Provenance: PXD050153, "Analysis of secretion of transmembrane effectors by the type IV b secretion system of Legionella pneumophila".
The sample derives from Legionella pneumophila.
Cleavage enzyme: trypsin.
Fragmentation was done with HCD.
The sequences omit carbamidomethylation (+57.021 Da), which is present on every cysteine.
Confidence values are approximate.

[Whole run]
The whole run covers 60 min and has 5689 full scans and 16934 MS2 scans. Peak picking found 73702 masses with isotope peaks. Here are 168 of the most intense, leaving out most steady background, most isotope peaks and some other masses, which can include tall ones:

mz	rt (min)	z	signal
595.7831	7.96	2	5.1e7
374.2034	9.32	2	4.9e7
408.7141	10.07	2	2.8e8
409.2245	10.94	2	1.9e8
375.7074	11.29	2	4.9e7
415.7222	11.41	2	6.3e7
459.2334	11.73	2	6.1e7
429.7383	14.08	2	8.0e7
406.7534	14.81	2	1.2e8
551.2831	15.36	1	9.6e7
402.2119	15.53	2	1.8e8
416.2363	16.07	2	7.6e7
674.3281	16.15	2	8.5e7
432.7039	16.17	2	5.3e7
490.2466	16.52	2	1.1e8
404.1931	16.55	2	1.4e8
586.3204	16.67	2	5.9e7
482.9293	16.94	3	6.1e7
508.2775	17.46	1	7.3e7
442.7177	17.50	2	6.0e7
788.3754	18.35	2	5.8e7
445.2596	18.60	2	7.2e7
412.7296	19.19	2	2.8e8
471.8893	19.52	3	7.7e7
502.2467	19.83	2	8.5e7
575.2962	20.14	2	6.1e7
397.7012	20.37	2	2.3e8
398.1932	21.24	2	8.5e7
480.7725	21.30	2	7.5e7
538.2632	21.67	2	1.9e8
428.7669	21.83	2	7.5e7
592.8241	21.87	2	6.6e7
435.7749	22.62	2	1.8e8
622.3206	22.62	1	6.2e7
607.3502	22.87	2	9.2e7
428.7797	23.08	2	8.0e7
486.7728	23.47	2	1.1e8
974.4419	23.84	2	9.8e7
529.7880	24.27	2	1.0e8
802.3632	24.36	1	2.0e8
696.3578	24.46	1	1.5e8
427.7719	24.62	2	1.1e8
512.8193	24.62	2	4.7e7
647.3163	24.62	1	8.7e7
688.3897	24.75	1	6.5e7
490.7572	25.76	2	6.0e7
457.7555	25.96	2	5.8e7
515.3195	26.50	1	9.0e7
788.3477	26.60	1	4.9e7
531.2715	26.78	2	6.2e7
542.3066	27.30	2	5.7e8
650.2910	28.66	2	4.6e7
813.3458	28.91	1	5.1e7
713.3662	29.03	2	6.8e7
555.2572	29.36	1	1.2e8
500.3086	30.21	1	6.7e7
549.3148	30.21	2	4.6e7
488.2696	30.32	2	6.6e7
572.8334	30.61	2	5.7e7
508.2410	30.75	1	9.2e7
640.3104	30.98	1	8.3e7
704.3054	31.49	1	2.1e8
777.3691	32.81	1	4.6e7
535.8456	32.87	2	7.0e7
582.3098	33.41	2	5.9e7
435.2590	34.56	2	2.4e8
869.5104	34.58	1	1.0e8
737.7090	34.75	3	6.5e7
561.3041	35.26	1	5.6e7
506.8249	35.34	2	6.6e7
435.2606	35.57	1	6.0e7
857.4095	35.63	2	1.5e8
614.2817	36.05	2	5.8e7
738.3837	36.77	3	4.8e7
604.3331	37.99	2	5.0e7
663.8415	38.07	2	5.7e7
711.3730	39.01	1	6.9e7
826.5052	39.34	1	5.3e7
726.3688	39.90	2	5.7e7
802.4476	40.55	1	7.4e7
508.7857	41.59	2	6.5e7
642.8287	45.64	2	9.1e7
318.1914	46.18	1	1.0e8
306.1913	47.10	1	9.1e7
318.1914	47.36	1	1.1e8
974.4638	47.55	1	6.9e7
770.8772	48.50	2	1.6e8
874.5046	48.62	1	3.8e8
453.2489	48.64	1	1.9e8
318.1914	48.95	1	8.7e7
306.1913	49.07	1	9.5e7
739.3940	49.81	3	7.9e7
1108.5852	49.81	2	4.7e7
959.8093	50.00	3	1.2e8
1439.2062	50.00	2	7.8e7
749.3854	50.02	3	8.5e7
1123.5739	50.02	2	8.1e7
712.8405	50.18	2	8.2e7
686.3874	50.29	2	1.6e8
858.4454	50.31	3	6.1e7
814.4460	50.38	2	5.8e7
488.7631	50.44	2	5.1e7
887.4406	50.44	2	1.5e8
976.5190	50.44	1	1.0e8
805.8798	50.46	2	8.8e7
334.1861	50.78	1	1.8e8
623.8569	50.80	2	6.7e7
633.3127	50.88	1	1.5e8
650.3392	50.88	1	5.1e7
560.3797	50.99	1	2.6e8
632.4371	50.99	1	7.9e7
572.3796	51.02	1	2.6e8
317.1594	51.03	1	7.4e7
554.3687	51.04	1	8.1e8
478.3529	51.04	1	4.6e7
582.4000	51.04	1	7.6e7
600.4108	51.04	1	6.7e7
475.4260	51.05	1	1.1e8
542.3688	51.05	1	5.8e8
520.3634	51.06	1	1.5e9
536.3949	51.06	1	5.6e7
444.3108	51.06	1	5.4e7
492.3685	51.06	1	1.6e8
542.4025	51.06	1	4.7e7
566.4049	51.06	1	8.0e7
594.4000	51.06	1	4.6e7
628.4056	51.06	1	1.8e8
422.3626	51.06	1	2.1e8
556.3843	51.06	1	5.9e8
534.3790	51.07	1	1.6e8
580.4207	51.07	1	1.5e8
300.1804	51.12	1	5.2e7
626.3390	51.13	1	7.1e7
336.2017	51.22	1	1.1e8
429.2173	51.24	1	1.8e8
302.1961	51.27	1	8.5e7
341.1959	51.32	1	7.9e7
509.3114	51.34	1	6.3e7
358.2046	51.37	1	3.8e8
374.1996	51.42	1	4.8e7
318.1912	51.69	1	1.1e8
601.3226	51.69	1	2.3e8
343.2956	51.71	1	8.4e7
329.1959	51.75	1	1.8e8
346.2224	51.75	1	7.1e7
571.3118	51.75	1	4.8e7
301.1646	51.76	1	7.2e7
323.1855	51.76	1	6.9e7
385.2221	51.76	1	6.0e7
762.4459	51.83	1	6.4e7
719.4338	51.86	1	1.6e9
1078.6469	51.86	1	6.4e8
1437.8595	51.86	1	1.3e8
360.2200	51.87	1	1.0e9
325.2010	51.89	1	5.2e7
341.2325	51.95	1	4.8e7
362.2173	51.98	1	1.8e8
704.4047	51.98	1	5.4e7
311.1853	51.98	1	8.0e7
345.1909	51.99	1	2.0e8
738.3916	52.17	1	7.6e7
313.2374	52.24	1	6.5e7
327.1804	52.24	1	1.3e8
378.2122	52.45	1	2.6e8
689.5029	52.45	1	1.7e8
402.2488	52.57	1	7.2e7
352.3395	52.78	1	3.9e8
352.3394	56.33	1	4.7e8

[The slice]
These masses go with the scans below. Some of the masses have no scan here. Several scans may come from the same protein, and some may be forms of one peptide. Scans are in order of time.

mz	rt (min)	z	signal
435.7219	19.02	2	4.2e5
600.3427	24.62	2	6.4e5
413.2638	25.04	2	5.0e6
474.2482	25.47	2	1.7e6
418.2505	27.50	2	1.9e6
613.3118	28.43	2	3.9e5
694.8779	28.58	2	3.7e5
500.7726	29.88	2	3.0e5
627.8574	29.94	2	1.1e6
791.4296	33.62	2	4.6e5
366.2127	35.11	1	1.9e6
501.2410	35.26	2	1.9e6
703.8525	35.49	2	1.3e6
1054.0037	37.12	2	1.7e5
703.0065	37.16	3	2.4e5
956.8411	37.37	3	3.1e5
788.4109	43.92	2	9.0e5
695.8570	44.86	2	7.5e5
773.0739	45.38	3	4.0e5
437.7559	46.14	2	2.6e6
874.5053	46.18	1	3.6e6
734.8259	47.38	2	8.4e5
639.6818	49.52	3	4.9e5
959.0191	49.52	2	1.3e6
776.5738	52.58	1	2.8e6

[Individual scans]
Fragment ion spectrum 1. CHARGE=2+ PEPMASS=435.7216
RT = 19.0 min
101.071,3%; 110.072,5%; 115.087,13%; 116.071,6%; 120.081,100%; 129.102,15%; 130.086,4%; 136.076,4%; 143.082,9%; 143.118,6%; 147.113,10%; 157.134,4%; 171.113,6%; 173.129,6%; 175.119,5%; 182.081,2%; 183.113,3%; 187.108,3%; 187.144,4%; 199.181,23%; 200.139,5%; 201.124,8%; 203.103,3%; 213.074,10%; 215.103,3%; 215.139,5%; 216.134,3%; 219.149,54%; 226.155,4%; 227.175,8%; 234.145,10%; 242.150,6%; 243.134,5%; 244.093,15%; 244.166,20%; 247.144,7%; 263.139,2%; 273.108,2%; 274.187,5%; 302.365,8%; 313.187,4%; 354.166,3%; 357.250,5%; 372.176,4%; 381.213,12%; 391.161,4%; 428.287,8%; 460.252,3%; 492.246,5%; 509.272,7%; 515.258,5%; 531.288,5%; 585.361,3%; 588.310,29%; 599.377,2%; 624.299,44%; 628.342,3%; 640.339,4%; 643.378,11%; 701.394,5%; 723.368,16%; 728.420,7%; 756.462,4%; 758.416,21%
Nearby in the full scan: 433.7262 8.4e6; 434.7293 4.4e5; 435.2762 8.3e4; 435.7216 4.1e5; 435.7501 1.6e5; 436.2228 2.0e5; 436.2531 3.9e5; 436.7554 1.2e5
Best hit: FVDQFSK - firm, 99%
Source protein: P-type Zn(2+) transporter (cadA2, Q8RNN4)
Peaks accounted for:
* 101.071 = immonium Q
* 120.081 = immonium F
* 129.102 = y1-H2O
* 130.086 = y1-NH3
* 147.113 = y1
* 187.108 = int VD-CO
* 215.103 = int VD
* 216.134 = y2-H2O
* 219.149 = a2
* 234.145 = y2
* 244.093 = int DQ
* 247.144 = b2
* 381.213 = y3
* 391.161 = int DQF
* 492.246 = y4-NH3
* 509.272 = y4
* 624.299 = y5
* 723.368 = y6

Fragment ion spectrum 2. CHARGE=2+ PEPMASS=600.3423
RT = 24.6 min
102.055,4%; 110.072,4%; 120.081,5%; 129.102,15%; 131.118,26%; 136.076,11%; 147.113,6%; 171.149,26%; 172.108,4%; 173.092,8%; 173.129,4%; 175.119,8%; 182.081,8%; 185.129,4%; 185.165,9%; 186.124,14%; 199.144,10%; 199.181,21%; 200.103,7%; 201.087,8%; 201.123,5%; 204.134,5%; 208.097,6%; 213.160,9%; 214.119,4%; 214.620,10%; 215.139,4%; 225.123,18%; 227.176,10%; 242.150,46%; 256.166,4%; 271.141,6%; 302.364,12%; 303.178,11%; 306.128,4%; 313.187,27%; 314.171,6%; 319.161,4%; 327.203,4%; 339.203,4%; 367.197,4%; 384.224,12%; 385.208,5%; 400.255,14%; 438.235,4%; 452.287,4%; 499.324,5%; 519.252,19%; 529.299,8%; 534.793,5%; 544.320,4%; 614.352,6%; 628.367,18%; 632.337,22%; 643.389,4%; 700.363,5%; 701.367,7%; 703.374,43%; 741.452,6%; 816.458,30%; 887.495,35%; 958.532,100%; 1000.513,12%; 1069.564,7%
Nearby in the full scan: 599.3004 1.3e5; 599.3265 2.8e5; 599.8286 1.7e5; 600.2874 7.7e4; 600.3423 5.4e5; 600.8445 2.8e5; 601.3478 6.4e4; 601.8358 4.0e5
Best hit: IQAALALSEQR - firm, 99%
Source protein: Small ribosomal subunit protein uS4 (rpsD, Q5ZYL9)
Peaks accounted for:
* 102.055 = immonium E
* 172.108 = int QA-CO
* 173.129 = int LS-CO
* 175.119 = y1
* 185.129 = int AL
* 200.103 = int QA
* 201.123 = int LS
* 225.123 = b2-NH3
* 242.150 = b2
* 256.166 = int AAL
* 271.141 = int QAA
* 303.178 = y2
* 313.187 = b3
* 327.203 = int AALA
* 367.197 = b4-NH3
* 384.224 = b4
* 519.252 = y4
* 534.793 = y10-H2O^2
* 632.337 = y5
* 703.374 = y6
* 816.458 = y7
* 887.495 = y8
* 958.532 = y9
* 1069.564 = y10-NH3

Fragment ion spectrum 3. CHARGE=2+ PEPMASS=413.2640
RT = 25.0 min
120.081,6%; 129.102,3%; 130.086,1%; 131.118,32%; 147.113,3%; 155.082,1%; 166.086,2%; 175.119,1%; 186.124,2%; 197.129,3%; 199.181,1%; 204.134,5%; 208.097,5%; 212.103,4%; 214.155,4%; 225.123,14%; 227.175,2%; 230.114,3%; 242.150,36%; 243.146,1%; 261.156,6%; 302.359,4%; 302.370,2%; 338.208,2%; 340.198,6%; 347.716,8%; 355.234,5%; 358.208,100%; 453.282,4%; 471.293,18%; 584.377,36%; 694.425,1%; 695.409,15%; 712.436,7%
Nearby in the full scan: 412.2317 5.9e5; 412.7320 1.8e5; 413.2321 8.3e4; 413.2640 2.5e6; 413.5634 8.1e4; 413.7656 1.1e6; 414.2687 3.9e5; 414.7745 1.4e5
Best hit: LQILPGGK - firm, 99%
Source protein: Protein-L-isoaspartate O-methyltransferase (pcm, Q5ZXN1)
Peaks accounted for:
* 129.102 = y1-H2O
* 130.086 = y1-NH3
* 147.113 = y1
* 155.082 = int PG
* 186.124 = y2-H2O
* 199.181 = int IL-CO
* 204.134 = y2
* 212.103 = int PGG
* 214.155 = a2
* 225.123 = b2-NH3
* 227.175 = int IL
* 242.150 = b2
* 243.146 = y3-H2O
* 261.156 = y3
* 338.208 = b3-NH3
* 340.198 = y4-H2O
* 355.234 = b3
* 358.208 = y4
* 471.293 = y5
* 584.377 = y6
* 695.409 = y7-NH3
* 712.436 = y7

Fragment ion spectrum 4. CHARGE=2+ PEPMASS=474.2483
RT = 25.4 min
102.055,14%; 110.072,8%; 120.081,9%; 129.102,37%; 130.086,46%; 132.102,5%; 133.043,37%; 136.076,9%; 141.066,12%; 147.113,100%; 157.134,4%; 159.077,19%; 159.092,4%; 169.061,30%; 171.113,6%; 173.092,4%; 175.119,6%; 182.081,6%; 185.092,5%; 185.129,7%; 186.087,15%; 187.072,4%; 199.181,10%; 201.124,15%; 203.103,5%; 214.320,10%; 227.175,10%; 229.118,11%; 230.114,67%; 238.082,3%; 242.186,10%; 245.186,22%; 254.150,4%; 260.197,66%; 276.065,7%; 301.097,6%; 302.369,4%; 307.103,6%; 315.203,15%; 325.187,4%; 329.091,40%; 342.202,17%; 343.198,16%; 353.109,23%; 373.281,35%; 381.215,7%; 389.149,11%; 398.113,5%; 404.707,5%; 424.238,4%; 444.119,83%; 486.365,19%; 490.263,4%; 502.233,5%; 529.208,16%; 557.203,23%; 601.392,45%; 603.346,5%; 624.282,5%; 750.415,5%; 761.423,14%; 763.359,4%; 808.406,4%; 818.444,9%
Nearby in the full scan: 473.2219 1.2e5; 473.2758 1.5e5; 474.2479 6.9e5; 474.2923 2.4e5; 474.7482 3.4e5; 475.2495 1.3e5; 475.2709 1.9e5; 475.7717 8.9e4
Best hit: EGCDLLLK - firm, 99%
Source protein: Small ribosomal subunit protein uS4 (rpsD, Q5ZYL9)
Peaks accounted for:
* 102.055 = a1
* 129.102 = y1-H2O
* 130.086 = y1-NH3
* 133.043 = immonium C(cam)
* 147.113 = y1
* 159.077 = a2
* 169.061 = b2-H2O
* 187.072 = b2
* 199.181 = int LL-CO
* 201.124 = int DL-CO
* 227.175 = int LL
* 229.118 = int DL
* 242.186 = y2-H2O
* 260.197 = y2
* 276.065 = int CD
* 329.091 = b3-H2O
* 342.202 = int DLL
* 373.281 = y3
* 381.215 = y6^2
* 389.149 = int CDL
* 444.119 = b4-H2O
* 486.365 = y4
* 502.233 = int CDLL
* 557.203 = b5-H2O
* 601.392 = y5
* 761.423 = y6
* 818.444 = y7

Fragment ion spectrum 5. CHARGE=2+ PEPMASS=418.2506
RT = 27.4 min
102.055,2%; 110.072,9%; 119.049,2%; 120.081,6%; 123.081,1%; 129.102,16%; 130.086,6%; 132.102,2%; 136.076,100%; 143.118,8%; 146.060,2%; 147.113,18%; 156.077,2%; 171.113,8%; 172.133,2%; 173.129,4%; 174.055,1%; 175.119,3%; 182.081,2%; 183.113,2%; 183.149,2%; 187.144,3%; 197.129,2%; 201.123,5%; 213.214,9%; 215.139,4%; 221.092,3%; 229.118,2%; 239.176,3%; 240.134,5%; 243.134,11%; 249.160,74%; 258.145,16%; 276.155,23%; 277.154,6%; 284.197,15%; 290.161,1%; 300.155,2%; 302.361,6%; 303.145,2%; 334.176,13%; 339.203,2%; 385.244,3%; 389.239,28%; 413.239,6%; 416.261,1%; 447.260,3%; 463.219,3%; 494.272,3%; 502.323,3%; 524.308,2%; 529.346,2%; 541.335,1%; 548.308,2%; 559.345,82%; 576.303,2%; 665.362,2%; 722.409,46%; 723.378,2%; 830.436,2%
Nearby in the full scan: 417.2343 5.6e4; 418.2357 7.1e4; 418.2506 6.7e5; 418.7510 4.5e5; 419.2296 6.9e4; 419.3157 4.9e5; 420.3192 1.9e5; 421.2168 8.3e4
Best hit: LYGILEK - firm, 99%
Source protein: Small ribosomal subunit protein uS4 (rpsD, Q5ZYL9)
Peaks accounted for:
* 102.055 = immonium E
* 129.102 = y1-H2O
* 130.086 = y1-NH3
* 136.076 = immonium Y
* 143.118 = int GI-CO
* 147.113 = y1
* 171.113 = int GI
* 215.139 = int LE-CO
* 221.092 = int YG
* 243.134 = int LE
* 249.160 = a2
* 258.145 = y2-H2O
* 276.155 = y2
* 277.154 = b2
* 284.197 = int GIL
* 334.176 = b3
* 389.239 = y3
* 413.239 = int GILE
* 447.260 = b4
* 502.323 = y4
* 541.335 = y5-H2O
* 559.345 = y5
* 722.409 = y6

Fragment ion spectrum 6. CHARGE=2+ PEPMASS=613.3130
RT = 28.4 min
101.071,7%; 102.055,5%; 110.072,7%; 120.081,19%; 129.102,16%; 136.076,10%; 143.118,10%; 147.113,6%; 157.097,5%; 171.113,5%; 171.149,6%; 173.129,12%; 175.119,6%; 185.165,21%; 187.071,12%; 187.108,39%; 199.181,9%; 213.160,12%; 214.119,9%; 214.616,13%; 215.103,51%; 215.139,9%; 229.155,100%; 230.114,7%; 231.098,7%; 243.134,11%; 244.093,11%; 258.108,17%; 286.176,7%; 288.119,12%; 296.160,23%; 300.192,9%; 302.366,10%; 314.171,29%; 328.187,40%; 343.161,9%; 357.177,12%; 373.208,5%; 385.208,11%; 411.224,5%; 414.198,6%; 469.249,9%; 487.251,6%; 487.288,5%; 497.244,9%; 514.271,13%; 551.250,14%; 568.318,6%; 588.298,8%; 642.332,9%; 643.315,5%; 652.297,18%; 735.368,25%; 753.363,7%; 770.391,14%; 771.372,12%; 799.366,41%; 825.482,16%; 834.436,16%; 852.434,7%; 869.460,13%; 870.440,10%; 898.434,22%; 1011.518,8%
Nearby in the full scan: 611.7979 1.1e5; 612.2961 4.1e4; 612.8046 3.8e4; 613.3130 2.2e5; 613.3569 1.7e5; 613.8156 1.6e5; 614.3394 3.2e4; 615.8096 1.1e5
Best hit: DVIVFTGAM[Oxidation]EK - firm, 99%
Source protein: Protein-L-isoaspartate O-methyltransferase (pcm, Q5ZXN1)
Peaks accounted for:
* 102.055 = immonium E
* 120.081 = immonium F
* 129.102 = y1-H2O
* 147.113 = y1
* 187.108 = a2
* 215.103 = b2
* 230.114 = int TGA
* 300.192 = a3
* 328.187 = b3
* 487.251 = y5-CH4SO
* 551.250 = y5
* 588.298 = y6-CH4SO
* 652.297 = y6
* 735.368 = y7-CH4SO
* 799.366 = y7
* 834.436 = y8-CH4SO
* 898.434 = y8
* 1011.518 = y9

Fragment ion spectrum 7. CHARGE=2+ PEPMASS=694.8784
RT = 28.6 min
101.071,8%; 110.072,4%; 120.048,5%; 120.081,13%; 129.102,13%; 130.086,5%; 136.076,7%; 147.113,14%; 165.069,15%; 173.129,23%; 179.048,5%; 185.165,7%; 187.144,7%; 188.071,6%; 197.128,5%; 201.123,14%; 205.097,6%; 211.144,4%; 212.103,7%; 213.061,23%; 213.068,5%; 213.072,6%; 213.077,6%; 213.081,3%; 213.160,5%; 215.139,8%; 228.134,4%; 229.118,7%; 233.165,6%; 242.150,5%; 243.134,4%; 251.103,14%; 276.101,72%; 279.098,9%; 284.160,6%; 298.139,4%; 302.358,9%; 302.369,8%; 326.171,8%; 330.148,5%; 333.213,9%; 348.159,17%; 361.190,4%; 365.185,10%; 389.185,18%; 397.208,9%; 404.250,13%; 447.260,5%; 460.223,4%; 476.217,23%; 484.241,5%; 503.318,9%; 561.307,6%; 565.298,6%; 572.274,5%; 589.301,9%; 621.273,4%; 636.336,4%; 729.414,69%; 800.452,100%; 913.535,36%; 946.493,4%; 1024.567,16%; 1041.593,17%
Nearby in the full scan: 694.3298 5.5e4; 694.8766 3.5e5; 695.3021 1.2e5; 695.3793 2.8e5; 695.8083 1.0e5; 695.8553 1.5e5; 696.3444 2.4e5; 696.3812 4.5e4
Best hit: SLM[Oxidation]QIAPEVASVK - firm, 99%
Source protein: P-type Zn(2+) transporter (cadA2, Q8RNN4)
Peaks accounted for:
* 101.071 = immonium Q
* 129.102 = y1-H2O
* 130.086 = y1-NH3
* 147.113 = y1
* 173.129 = a2
* 201.123 = b2
* 229.118 = int EV
* 242.150 = int QI
* 276.101 = int M[Oxidation]Q
* 284.160 = b3-CH4SO
* 298.139 = int APE
* 326.171 = int PEV
* 330.148 = b3-H2O
* 333.213 = y3
* 348.159 = b3
* 389.185 = int LM[Oxidation]Q
* 397.208 = int APEV
* 404.250 = y4
* 460.223 = int M[Oxidation]QIA
* 476.217 = b4
* 484.241 = int PEVAS
* 503.318 = y5
* 561.307 = a5
* 572.274 = b5-NH3
* 589.301 = b5
* 729.414 = y7
* 800.452 = y8
* 913.535 = y9
* 1024.567 = y10-NH3
* 1041.593 = y10

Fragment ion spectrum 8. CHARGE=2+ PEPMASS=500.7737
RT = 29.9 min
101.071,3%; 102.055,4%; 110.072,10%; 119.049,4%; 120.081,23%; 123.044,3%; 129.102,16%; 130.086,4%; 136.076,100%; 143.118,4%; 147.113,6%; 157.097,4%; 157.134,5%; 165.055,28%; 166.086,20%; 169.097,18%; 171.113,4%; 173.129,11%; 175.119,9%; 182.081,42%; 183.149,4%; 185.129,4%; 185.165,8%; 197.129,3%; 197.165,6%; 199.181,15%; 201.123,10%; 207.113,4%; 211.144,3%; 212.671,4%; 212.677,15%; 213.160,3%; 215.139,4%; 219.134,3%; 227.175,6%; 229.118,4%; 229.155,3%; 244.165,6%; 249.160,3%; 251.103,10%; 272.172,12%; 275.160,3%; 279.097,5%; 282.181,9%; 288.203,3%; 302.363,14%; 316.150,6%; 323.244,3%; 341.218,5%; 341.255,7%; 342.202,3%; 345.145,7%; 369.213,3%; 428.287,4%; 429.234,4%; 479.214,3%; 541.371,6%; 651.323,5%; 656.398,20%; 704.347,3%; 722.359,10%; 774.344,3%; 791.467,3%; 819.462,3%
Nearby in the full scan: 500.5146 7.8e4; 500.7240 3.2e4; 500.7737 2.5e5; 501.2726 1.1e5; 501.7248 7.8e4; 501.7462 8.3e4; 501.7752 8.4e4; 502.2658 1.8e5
Best hit: KVISIDYY - firm, 99%
Source protein: Protein-L-isoaspartate O-methyltransferase (pcm, Q5ZXN1)
Peaks accounted for:
* 136.076 = immonium Y
* 182.081 = y1
* 211.144 = b2-NH3
* 316.150 = int SID
* 323.244 = b3-H2O
* 341.255 = b3
* 345.145 = y2
* 428.287 = b4
* 429.234 = int ISID
* 479.214 = int SIDY
* 541.371 = b5
* 656.398 = b6
* 791.467 = a7
* 819.462 = b7

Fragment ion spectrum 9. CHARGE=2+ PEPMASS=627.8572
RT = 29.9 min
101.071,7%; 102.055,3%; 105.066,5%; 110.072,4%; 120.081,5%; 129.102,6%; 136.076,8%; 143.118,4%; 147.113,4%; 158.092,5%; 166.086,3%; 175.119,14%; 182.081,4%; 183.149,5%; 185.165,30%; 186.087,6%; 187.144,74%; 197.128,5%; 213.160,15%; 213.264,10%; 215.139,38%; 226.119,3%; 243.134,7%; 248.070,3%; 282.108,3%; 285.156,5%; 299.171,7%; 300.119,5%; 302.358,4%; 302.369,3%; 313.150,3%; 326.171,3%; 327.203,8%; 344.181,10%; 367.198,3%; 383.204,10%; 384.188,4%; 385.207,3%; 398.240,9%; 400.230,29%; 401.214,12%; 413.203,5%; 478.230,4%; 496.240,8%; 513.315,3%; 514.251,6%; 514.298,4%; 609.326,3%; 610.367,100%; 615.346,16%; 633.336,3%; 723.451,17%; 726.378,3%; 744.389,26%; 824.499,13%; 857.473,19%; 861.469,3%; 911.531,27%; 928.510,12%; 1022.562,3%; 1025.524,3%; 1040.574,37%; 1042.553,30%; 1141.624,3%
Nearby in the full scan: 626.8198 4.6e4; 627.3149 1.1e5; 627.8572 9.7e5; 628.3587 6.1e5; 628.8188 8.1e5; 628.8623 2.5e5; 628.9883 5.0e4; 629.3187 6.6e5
Best hit: TLESTLPIPQR - firm, 99%
Source protein: P-type Zn(2+) transporter (cadA2, Q8RNN4)
Peaks accounted for:
* 101.071 = immonium Q
* 102.055 = immonium E
* 158.092 = y1-NH3
* 175.119 = y1
* 187.144 = a2
* 197.128 = b2-H2O
* 215.139 = b2
* 226.119 = int PQ
* 243.134 = int LE
* 326.171 = b3-H2O
* 344.181 = b3
* 383.204 = y3-NH3
* 400.230 = y3
* 413.203 = b4-H2O
* 513.315 = y4
* 514.251 = b5-H2O
* 610.367 = y5
* 723.451 = y6
* 824.499 = y7
* 911.531 = y8
* 1022.562 = y9-H2O
* 1040.574 = y9

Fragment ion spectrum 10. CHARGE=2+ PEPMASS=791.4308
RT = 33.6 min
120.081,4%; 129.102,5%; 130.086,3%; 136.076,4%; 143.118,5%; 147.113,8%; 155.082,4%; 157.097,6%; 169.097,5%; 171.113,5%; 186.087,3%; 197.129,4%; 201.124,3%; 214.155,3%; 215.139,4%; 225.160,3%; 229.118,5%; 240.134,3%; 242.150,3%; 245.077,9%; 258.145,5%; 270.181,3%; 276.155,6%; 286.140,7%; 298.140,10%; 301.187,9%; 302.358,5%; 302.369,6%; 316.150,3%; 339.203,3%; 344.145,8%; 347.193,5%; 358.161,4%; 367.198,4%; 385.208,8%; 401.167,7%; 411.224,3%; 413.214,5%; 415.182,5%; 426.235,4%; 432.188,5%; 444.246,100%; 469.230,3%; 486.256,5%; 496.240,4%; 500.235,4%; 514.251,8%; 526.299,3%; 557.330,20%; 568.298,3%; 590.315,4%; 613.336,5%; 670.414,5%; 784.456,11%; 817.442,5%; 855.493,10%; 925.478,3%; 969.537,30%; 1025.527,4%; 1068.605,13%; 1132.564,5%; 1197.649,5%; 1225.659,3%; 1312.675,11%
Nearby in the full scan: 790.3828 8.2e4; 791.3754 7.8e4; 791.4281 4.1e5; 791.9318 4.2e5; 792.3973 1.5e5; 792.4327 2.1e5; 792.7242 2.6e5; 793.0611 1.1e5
Best hit: VGIDEVNANILPAEK - firm, 99%
Source protein: P-type Zn(2+) transporter (cadA2, Q8RNN4)
Peaks accounted for:
* 129.102 = a2
* 130.086 = y1-NH3
* 143.118 = int GI-CO
* 147.113 = y1
* 157.097 = b2
* 169.097 = int PA
* 171.113 = int GI
* 186.087 = int NA
* 201.124 = int ID-CO
* 229.118 = int ID
* 245.077 = int DE
* 258.145 = y2-H2O
* 270.181 = b3
* 276.155 = y2
* 286.140 = int GID
* 298.140 = int PAE
* 344.145 = int DEV
* 347.193 = y3
* 358.161 = int IDE
* 367.198 = b4-H2O
* 385.208 = b4
* 411.224 = int LPAE
* 413.214 = int NANI
* 415.182 = int GIDE
* 426.235 = y4-H2O
* 444.246 = y4
* 486.256 = a5
* 496.240 = b5-H2O
* 514.251 = b5
* 557.330 = y5
* 670.414 = y6
* 784.456 = y7
* 855.493 = y8
* 969.537 = y9
* 1025.527 = b10
* 1068.605 = y10
* 1197.649 = y11
* 1312.675 = y12

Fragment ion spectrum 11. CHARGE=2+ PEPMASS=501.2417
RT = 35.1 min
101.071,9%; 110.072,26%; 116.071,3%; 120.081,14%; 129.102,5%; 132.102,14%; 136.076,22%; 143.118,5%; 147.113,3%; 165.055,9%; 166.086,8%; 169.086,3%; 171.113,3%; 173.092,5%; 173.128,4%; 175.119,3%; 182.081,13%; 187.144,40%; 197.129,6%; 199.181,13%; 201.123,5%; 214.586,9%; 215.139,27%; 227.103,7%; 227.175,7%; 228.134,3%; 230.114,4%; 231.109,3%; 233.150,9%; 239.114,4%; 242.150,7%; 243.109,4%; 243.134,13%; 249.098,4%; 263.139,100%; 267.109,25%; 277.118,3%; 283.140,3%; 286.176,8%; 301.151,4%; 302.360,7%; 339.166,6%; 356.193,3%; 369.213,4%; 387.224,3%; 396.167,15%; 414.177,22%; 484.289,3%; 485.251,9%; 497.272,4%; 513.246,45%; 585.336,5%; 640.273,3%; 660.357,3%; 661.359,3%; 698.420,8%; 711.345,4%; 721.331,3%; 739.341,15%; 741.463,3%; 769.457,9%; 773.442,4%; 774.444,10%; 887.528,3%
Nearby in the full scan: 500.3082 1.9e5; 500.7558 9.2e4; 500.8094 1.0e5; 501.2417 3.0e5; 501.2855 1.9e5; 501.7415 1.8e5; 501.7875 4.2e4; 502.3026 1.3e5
Best hit: HEFVPEPF - firm, 98%
Source protein: Protein-L-isoaspartate O-methyltransferase (pcm, Q5ZXN1)
Peaks accounted for:
* 110.072 = immonium H
* 120.081 = immonium F
* 166.086 = y1
* 197.129 = int VP
* 227.103 = int PE
* 239.114 = a2
* 249.098 = b2-H2O
* 263.139 = y2
* 267.109 = b2
* 277.118 = int EF
* 396.167 = b3-H2O
* 414.177 = b3
* 485.251 = a4
* 513.246 = b4
* 711.345 = a6
* 721.331 = b6-H2O
* 739.341 = b6

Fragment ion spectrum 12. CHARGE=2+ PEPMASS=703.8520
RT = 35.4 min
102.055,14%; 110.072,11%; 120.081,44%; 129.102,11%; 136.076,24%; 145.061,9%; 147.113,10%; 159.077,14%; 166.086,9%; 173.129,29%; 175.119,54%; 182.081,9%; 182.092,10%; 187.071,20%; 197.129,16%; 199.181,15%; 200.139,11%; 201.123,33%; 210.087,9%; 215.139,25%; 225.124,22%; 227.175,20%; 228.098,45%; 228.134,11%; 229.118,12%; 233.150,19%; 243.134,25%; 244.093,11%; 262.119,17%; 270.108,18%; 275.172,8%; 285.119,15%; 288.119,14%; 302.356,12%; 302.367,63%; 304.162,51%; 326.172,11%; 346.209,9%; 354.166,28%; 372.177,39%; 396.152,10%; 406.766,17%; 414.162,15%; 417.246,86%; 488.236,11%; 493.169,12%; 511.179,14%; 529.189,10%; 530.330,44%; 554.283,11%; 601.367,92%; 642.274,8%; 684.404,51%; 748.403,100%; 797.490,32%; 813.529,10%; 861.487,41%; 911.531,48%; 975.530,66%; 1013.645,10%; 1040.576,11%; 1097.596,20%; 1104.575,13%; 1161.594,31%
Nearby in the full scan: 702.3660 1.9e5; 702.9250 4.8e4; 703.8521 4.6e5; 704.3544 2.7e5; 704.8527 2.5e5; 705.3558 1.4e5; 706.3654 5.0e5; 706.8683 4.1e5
Best hit: GSTGENLM[Oxidation]ALLER - firm, 99%
Source protein: Small ribosomal subunit protein uS4 (rpsD, Q5ZYL9)
Peaks accounted for:
* 102.055 = immonium E
* 145.061 = b2
* 159.077 = int TG
* 175.119 = y1
* 187.071 = int GE
* 199.181 = int LL-CO
* 200.139 = int NL-CO
* 215.139 = int LE-CO
* 225.124 = int LE-H2O
* 227.175 = int LL
* 228.098 = b3-H2O
* 228.134 = int NL
* 243.134 = int LE
* 244.093 = int EN
* 270.108 = int TGE-H2O
* 285.119 = b4-H2O
* 288.119 = int TGE
* 304.162 = y2
* 414.162 = b5-H2O
* 417.246 = y3
* 529.189 = b6-NH3
* 530.330 = y4
* 601.367 = y5
* 642.274 = b7-NH3
* 684.404 = y6-CH4SO
* 748.403 = y6
* 797.490 = y7-CH4SO
* 861.487 = y7
* 911.531 = y8-CH4SO
* 975.530 = y8
* 1040.576 = y9-CH4SO
* 1097.596 = y10-CH4SO
* 1104.575 = y9
* 1161.594 = y10

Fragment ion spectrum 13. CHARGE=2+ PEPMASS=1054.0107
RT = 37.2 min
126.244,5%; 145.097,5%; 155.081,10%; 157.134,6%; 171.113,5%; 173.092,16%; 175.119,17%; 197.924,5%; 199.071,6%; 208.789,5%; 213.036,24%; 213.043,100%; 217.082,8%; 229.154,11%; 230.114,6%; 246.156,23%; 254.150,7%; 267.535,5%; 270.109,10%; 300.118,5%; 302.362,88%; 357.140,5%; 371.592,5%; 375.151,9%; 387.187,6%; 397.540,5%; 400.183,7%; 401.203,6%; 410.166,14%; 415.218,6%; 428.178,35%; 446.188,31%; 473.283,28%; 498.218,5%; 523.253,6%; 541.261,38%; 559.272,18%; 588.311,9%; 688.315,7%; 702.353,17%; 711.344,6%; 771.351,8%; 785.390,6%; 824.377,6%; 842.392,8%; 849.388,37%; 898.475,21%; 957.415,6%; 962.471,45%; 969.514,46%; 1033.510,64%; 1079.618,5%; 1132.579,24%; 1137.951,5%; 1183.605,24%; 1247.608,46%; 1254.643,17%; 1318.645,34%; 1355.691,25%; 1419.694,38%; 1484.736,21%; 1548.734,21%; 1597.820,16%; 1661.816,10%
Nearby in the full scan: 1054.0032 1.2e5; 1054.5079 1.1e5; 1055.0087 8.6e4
Best hit: GTDTALETADVALM[Oxidation]NDNLAR - good, 90%
Source protein: P-type Zn(2+) transporter (cadA2, Q8RNN4)
Peaks accounted for:
* 145.097 = int TA-CO
* 155.081 = int TA-H2O
* 171.113 = int VA
* 173.092 = int TA
* 175.119 = y1
* 199.071 = int TD-H2O
* 217.082 = int TD
* 246.156 = y2
* 357.140 = b4-H2O
* 375.151 = b4
* 387.187 = int TADV
* 401.203 = int DTAL
* 415.218 = int TALE
* 428.178 = b5-H2O
* 446.188 = b5
* 473.283 = y4
* 541.261 = b6-H2O
* 559.272 = b6
* 588.311 = y5
* 688.315 = b7
* 702.353 = y6
* 771.351 = b8-H2O
* 785.390 = y7-CH4SO
* 842.392 = b9-H2O
* 849.388 = y7
* 898.475 = y8-CH4SO
* 957.415 = b10-H2O
* 962.471 = y8
* 969.514 = y9-CH4SO
* 1033.510 = y9
* 1132.579 = y10
* 1183.605 = y11-CH4SO
* 1247.608 = y11
* 1254.643 = y12-CH4SO
* 1318.645 = y12
* 1355.691 = y13-CH4SO
* 1419.694 = y13
* 1484.736 = y14-CH4SO
* 1548.734 = y14
* 1597.820 = y15-CH4SO
* 1661.816 = y15

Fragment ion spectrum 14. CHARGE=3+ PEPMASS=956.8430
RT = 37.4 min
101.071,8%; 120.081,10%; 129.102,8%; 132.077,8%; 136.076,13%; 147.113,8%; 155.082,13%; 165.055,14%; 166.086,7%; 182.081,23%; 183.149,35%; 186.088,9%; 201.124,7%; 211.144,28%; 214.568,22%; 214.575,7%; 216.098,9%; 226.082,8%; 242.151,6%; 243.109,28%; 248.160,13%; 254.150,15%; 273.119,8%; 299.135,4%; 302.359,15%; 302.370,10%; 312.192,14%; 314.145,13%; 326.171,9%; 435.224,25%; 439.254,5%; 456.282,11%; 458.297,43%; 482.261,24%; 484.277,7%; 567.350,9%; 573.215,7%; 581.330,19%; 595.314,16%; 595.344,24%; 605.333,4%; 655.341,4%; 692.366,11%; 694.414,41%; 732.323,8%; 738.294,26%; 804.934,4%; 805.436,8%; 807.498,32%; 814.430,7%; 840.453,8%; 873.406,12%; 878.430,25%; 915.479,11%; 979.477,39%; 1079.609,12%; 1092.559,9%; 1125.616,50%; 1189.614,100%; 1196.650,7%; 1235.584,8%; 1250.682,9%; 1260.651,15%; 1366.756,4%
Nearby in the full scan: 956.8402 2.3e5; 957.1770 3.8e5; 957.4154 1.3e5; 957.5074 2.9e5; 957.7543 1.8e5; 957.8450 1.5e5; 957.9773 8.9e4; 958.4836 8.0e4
Best hit: IPLDGVVISGQSTVNQAPITGESM[Oxidation]PITK - firm, 99%
Source protein: P-type Zn(2+) transporter (cadA2, Q8RNN4)
Peaks accounted for:
* 101.071 = immonium Q
* 129.102 = y1-H2O
* 147.113 = y1
* 183.149 = a2
* 186.088 = int GQ
* 201.124 = int IS
* 211.144 = b2
* 216.098 = int QS
* 243.109 = int NQ
* 248.160 = y2
* 273.119 = int SGQ
* 312.192 = int PIT
* 314.145 = int NQA
* 326.171 = int PLD
* 439.254 = b4
* 458.297 = y4
* 482.261 = int PLDGV
* 567.350 = a6
* 581.330 = int PLDGVV
* 595.314 = y11^2
* 595.344 = b6
* 605.333 = y5
* 692.366 = y6
* 694.414 = b7
* 807.498 = b8
* 814.430 = y8-CH4SO
* 878.430 = y8
* 915.479 = y9-CH4SO
* 979.477 = y9
* 1079.609 = b11
* 1092.559 = y10
* 1125.616 = y11-CH4SO
* 1189.614 = y11
* 1196.650 = y12-CH4SO
* 1260.651 = y12
* 1366.756 = b14

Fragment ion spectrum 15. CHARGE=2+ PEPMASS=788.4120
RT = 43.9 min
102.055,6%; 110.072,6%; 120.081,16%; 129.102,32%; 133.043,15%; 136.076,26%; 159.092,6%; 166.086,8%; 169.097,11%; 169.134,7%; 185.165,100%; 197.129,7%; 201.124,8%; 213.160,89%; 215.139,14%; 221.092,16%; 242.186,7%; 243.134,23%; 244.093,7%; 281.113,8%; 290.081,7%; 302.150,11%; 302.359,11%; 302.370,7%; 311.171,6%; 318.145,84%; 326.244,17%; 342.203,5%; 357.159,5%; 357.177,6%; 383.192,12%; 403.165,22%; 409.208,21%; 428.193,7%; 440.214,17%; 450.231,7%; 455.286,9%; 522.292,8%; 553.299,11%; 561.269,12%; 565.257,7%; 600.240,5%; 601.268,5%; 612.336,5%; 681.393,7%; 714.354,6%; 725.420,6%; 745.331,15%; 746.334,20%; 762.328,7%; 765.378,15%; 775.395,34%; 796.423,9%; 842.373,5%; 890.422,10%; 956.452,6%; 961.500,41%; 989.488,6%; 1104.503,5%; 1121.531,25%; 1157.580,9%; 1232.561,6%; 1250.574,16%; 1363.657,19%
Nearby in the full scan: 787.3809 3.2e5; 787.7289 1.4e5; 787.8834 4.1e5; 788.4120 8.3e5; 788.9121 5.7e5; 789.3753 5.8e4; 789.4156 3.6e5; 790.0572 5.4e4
Best hit: none found

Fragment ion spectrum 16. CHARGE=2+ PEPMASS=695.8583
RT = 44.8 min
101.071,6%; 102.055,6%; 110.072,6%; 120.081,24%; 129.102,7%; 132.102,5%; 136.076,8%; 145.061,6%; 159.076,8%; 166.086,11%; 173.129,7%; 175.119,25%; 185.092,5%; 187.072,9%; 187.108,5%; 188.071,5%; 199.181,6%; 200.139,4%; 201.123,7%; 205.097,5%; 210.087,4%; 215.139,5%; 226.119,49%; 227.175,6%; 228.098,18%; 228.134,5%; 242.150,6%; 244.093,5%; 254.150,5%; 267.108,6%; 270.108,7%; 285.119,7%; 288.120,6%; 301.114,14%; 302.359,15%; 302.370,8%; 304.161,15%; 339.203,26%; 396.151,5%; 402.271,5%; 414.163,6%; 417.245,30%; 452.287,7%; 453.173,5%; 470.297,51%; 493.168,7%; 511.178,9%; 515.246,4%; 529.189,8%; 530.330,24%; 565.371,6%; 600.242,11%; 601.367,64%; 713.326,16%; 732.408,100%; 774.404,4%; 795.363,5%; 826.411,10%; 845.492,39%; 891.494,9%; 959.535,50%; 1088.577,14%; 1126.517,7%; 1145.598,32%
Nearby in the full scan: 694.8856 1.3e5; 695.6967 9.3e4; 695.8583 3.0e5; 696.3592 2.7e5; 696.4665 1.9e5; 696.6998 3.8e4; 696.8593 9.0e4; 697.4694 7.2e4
Compared with scan 12, this peptide measures about 15.99 Da lighter. Shared peaks include scan 12's b2, y1, y2, y3, y4 and y5. Moved by the same mass: that scan's y6 to 732.408, y7 to 845.492, y8 to 959.535, y9 to 1088.577, y10 to 1145.598.
Best hit: GSTGENLMALLER - good, 90%
Source protein: Small ribosomal subunit protein uS4 (rpsD, Q5ZYL9)
Peaks accounted for:
* 102.055 = immonium E
* 145.061 = b2
* 159.076 = int TG
* 175.119 = y1
* 187.072 = int GE
* 199.181 = int LL-CO
* 200.139 = int NL-CO
* 227.175 = int LL
* 228.098 = b3-H2O
* 228.134 = int NL
* 244.093 = int EN
* 270.108 = int TGE-H2O
* 285.119 = b4-H2O
* 288.120 = int TGE
* 301.114 = int GEN
* 304.161 = y2
* 414.163 = b5-H2O
* 417.245 = y3
* 529.189 = b6-NH3
* 530.330 = y4
* 601.367 = y5
* 732.408 = y6
* 845.492 = y7
* 959.535 = y8
* 1088.577 = y9
* 1145.598 = y10

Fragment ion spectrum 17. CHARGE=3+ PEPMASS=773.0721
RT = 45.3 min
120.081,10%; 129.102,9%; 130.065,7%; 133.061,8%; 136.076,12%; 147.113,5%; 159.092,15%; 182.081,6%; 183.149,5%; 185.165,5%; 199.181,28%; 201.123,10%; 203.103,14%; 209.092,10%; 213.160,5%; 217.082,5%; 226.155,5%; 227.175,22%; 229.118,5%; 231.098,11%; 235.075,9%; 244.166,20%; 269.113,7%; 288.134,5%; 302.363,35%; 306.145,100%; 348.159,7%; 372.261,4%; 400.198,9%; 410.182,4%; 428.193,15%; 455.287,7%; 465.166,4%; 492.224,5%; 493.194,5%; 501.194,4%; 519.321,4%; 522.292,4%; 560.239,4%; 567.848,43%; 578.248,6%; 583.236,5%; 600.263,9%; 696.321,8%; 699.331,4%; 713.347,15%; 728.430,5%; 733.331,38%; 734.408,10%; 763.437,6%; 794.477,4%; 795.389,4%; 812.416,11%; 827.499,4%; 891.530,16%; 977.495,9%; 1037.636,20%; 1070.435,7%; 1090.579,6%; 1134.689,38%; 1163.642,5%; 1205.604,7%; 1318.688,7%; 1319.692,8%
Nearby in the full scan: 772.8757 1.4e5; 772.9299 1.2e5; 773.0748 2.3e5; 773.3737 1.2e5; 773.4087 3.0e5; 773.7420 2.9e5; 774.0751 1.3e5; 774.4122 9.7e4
Best hit: TESM[Oxidation]LFETDIPPLVDQLKPK - firm, 99%
Source protein: Protein-L-isoaspartate O-methyltransferase (pcm, Q5ZXN1)
Peaks accounted for:
* 120.081 = immonium F
* 129.102 = y1-H2O
* 147.113 = y1
* 203.103 = a2
* 226.155 = y2-H2O
* 231.098 = b2
* 244.166 = y2
* 348.159 = int SM[Oxidation]L
* 372.261 = y3
* 465.166 = b4
* 493.194 = int FETD
* 519.321 = y9^2
* 522.292 = int PPLVD
* 560.239 = b5-H2O
* 567.848 = y10^2
* 578.248 = b5
* 728.430 = y6
* 827.499 = y7
* 1037.636 = y9
* 1070.435 = b9
* 1134.689 = y10

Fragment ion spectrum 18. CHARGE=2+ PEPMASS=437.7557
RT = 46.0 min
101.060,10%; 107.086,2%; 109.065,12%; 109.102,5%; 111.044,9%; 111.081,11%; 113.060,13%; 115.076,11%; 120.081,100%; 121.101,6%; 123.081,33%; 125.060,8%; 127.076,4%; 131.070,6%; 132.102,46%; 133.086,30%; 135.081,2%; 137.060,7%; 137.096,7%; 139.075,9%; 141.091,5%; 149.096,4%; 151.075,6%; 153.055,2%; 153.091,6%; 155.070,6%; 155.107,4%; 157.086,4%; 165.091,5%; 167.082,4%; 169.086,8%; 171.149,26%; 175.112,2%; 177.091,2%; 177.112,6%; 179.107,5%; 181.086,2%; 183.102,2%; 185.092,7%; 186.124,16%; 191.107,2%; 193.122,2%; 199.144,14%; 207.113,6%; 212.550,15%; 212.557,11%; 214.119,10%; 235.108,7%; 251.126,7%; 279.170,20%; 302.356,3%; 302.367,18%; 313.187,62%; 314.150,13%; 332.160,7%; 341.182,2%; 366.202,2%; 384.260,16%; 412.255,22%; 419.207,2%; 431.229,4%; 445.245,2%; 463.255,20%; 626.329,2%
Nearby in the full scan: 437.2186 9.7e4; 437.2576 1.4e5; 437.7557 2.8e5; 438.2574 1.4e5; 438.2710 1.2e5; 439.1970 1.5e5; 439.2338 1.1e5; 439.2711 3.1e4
Best hit: VVNVPSFL - firm, 99%
Source protein: Small ribosomal subunit protein uS4 (rpsD, Q5ZYL9)
Peaks accounted for:
* 120.081 = immonium F
* 132.102 = y1
* 167.082 = int PS-H2O
* 171.149 = a2
* 185.092 = int PS
* 186.124 = int VN-CO
* 199.144 = b2
* 207.113 = int SF-CO
* 214.119 = int VN
* 235.108 = int SF
* 279.170 = y2
* 313.187 = b3
* 314.150 = int PSF-H2O
* 332.160 = int PSF
* 366.202 = y3
* 384.260 = a4
* 412.255 = b4
* 431.229 = int VPSF
* 445.245 = y4-H2O
* 463.255 = y4

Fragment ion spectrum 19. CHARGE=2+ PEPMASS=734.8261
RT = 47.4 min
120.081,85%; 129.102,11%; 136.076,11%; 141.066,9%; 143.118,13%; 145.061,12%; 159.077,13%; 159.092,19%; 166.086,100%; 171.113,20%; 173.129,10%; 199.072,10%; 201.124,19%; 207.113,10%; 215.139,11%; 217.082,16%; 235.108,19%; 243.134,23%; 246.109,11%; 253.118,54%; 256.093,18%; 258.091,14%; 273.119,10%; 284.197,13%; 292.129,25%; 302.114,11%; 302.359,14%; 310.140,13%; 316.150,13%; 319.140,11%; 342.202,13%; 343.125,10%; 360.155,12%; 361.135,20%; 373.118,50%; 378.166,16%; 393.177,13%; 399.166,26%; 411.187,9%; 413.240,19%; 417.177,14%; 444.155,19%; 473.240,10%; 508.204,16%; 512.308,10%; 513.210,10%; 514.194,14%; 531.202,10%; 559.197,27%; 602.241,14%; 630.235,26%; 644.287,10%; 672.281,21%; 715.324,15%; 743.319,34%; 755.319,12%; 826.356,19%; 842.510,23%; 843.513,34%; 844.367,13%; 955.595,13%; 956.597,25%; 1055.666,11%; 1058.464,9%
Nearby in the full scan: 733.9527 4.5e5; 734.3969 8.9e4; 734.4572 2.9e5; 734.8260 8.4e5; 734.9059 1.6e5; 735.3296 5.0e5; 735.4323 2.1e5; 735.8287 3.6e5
Best hit: APCDWITVDTGSF - firm, 99%
Source protein: Small ribosomal subunit protein uS4 (rpsD, Q5ZYL9)
Peaks accounted for:
* 120.081 = immonium F
* 159.092 = immonium W
* 166.086 = y1
* 235.108 = y2-H2O
* 246.109 = int TGS
* 253.118 = y2
* 292.129 = y3-H2O
* 310.140 = y3
* 316.150 = int TVD
* 361.135 = int DTGS
* 373.118 = int PCD
* 393.177 = y4-H2O
* 411.187 = y4
* 444.155 = b4
* 508.204 = y5-H2O
* 559.197 = int PCDW
* 602.241 = a5
* 630.235 = b5
* 672.281 = int PCDWI
* 715.324 = a6
* 743.319 = b6
* 826.356 = b7-H2O
* 844.367 = b7
* 1058.464 = b9

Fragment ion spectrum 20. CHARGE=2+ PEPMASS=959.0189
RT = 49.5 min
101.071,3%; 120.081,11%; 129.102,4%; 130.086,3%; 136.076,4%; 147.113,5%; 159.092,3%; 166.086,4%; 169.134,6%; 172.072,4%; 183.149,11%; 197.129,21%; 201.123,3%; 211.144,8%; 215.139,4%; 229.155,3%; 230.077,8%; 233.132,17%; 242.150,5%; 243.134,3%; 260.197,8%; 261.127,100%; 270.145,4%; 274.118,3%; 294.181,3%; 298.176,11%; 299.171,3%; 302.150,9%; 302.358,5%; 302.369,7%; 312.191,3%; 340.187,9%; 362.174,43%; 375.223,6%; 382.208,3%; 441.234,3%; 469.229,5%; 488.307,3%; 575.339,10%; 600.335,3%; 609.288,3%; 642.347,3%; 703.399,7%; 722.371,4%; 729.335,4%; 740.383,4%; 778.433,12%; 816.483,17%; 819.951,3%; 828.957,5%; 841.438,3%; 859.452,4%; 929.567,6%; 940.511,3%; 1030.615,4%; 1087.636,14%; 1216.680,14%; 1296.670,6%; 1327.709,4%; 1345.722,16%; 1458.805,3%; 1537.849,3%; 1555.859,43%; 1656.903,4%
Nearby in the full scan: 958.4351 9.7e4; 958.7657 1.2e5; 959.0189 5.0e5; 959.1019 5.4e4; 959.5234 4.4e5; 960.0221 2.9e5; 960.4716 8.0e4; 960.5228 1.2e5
Best hit: M[Oxidation]LTPLEEGTILQSLDLK - firm, 99%
Source protein: Protein-L-isoaspartate O-methyltransferase (pcm, Q5ZXN1)
Peaks accounted for:
* 101.071 = immonium Q
* 129.102 = y1-H2O
* 130.086 = y1-NH3
* 147.113 = y1
* 183.149 = int PL-CO
* 197.129 = b2-CH4SO
* 201.123 = int SL
* 211.144 = int PL
* 215.139 = int LT
* 233.132 = a2
* 242.150 = int LQ
* 243.134 = int LE
* 260.197 = y2
* 261.127 = b2
* 294.181 = int LTP-H2O
* 298.176 = b3-CH4SO
* 312.191 = int LTP
* 340.187 = int PLE
* 362.174 = b3
* 375.223 = y3
* 441.234 = int TPLE
* 469.229 = int PLEE
* 488.307 = y4
* 575.339 = y5
* 600.335 = y11-NH3^2
* 703.399 = y6
* 778.433 = y14^2
* 816.483 = y7
* 819.951 = y15-H2O^2
* 828.957 = y15^2
* 929.567 = y8
* 1030.615 = y9
* 1087.636 = y10
* 1216.680 = y11
* 1327.709 = y12-H2O
* 1345.722 = y12
* 1458.805 = y13
* 1537.849 = y14-H2O
* 1555.859 = y14
* 1656.903 = y15

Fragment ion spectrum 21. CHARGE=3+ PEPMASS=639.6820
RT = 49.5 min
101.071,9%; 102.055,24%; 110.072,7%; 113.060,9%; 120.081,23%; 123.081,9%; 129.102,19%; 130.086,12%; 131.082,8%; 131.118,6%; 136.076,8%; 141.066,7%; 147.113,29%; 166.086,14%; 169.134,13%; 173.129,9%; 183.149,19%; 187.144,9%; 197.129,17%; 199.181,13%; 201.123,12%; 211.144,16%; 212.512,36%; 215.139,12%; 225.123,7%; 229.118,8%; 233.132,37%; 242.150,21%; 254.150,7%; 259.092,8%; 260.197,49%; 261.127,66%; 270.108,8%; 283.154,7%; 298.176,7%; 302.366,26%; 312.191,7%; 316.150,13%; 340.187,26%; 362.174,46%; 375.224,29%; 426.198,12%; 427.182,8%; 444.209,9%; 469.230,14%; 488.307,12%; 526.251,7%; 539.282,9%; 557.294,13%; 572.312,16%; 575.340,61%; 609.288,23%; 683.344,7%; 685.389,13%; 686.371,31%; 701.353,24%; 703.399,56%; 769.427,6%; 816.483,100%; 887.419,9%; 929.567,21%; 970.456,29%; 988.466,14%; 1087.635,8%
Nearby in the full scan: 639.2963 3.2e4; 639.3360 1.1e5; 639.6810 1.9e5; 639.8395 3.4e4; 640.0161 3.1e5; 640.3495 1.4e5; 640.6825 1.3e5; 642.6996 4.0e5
Same neutral mass as scan 20, in a different charge state and at about the same time. Recurring here: scan 20's y2, y3, y4, y5, y6, y7, y8 and y10.
Best hit: M[Oxidation]LTPLEEGTILQSLDLK - firm, 99%
Source protein: Protein-L-isoaspartate O-methyltransferase (pcm, Q5ZXN1)
Peaks accounted for:
* 101.071 = immonium Q
* 102.055 = immonium E
* 129.102 = y1-H2O
* 130.086 = y1-NH3
* 147.113 = y1
* 173.129 = int SL-CO
* 183.149 = int PL-CO
* 187.144 = int LT-CO
* 197.129 = b2-CH4SO
* 201.123 = int SL
* 211.144 = int PL
* 215.139 = int LT
* 229.118 = int LD
* 233.132 = a2
* 242.150 = int LQ
* 259.092 = int EE
* 260.197 = y2
* 261.127 = b2
* 298.176 = b3-CH4SO
* 312.191 = int LTP
* 316.150 = int SLD
* 340.187 = int PLE
* 362.174 = b3
* 375.224 = y3
* 444.209 = int QSLD
* 469.230 = int PLEE
* 488.307 = y4
* 526.251 = int PLEEG
* 572.312 = b5
* 575.340 = y5
* 683.344 = b6-H2O
* 685.389 = y6-H2O
* 686.371 = y6-NH3
* 701.353 = b6
* 703.399 = y6
* 769.427 = y14-H2O^2
* 816.483 = y7
* 887.419 = b8
* 929.567 = y8
* 970.456 = b9-H2O
* 988.466 = b9
* 1087.635 = y10

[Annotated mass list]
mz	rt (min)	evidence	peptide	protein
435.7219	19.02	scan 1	FVDQFSK	cadA2
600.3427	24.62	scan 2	IQAALALSEQR	rpsD
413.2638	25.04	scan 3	LQILPGGK	pcm
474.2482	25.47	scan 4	EGCDLLLK	rpsD
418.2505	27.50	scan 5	LYGILEK	rpsD
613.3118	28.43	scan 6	DVIVFTGAM[Oxidation]EK	pcm
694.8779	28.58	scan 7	SLM[Oxidation]QIAPEVASVK	cadA2
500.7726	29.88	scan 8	KVISIDYY	pcm
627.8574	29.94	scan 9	TLESTLPIPQR	cadA2
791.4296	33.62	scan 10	VGIDEVNANILPAEK	cadA2
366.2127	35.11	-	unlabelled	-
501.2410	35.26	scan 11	HEFVPEPF	pcm
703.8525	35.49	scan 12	GSTGENLM[Oxidation]ALLER	rpsD
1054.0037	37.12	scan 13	GTDTALETADVALM[Oxidation]NDNLAR	cadA2
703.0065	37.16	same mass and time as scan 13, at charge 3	GTDTALETADVALM[Oxidation]NDNLAR	cadA2
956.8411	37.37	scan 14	IPLDGVVISGQSTVNQAPITGESM[Oxidation]PITK	cadA2
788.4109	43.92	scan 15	unlabelled	-
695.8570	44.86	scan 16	GSTGENLMALLER	rpsD
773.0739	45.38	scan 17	TESM[Oxidation]LFETDIPPLVDQLKPK	pcm
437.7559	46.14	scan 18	VVNVPSFL	rpsD
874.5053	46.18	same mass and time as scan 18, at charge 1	VVNVPSFL	rpsD
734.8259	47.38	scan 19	APCDWITVDTGSF	rpsD
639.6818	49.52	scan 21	M[Oxidation]LTPLEEGTILQSLDLK	pcm
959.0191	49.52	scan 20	M[Oxidation]LTPLEEGTILQSLDLK	pcm
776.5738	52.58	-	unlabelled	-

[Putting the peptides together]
- Scans 1, 7, 9, 10, 13 and 14: 6 peptides of P-type Zn(2+) transporter (cadA2, Q8RNN4). These scans cover residues 89-99, 213-225, 253-280, 330-336, 589-603 and 642-661 of its 729 residues.
- Scans 2, 4, 5, 12, 16, 18 and 19: 6 peptides of Small ribosomal subunit protein uS4 (rpsD, Q5ZYL9). These scans cover residues 15-22, 64-70, 84-96, 129-136 and 155-178 of its 206 residues.
- Scans 3, 6, 8, 11, 17, 20 and 21: 6 peptides of Protein-L-isoaspartate O-methyltransferase (pcm, Q5ZXN1). These scans cover residues 42-49, 67-83, 108-115, 152-162, 169-176 and 201-220 of its 224 residues.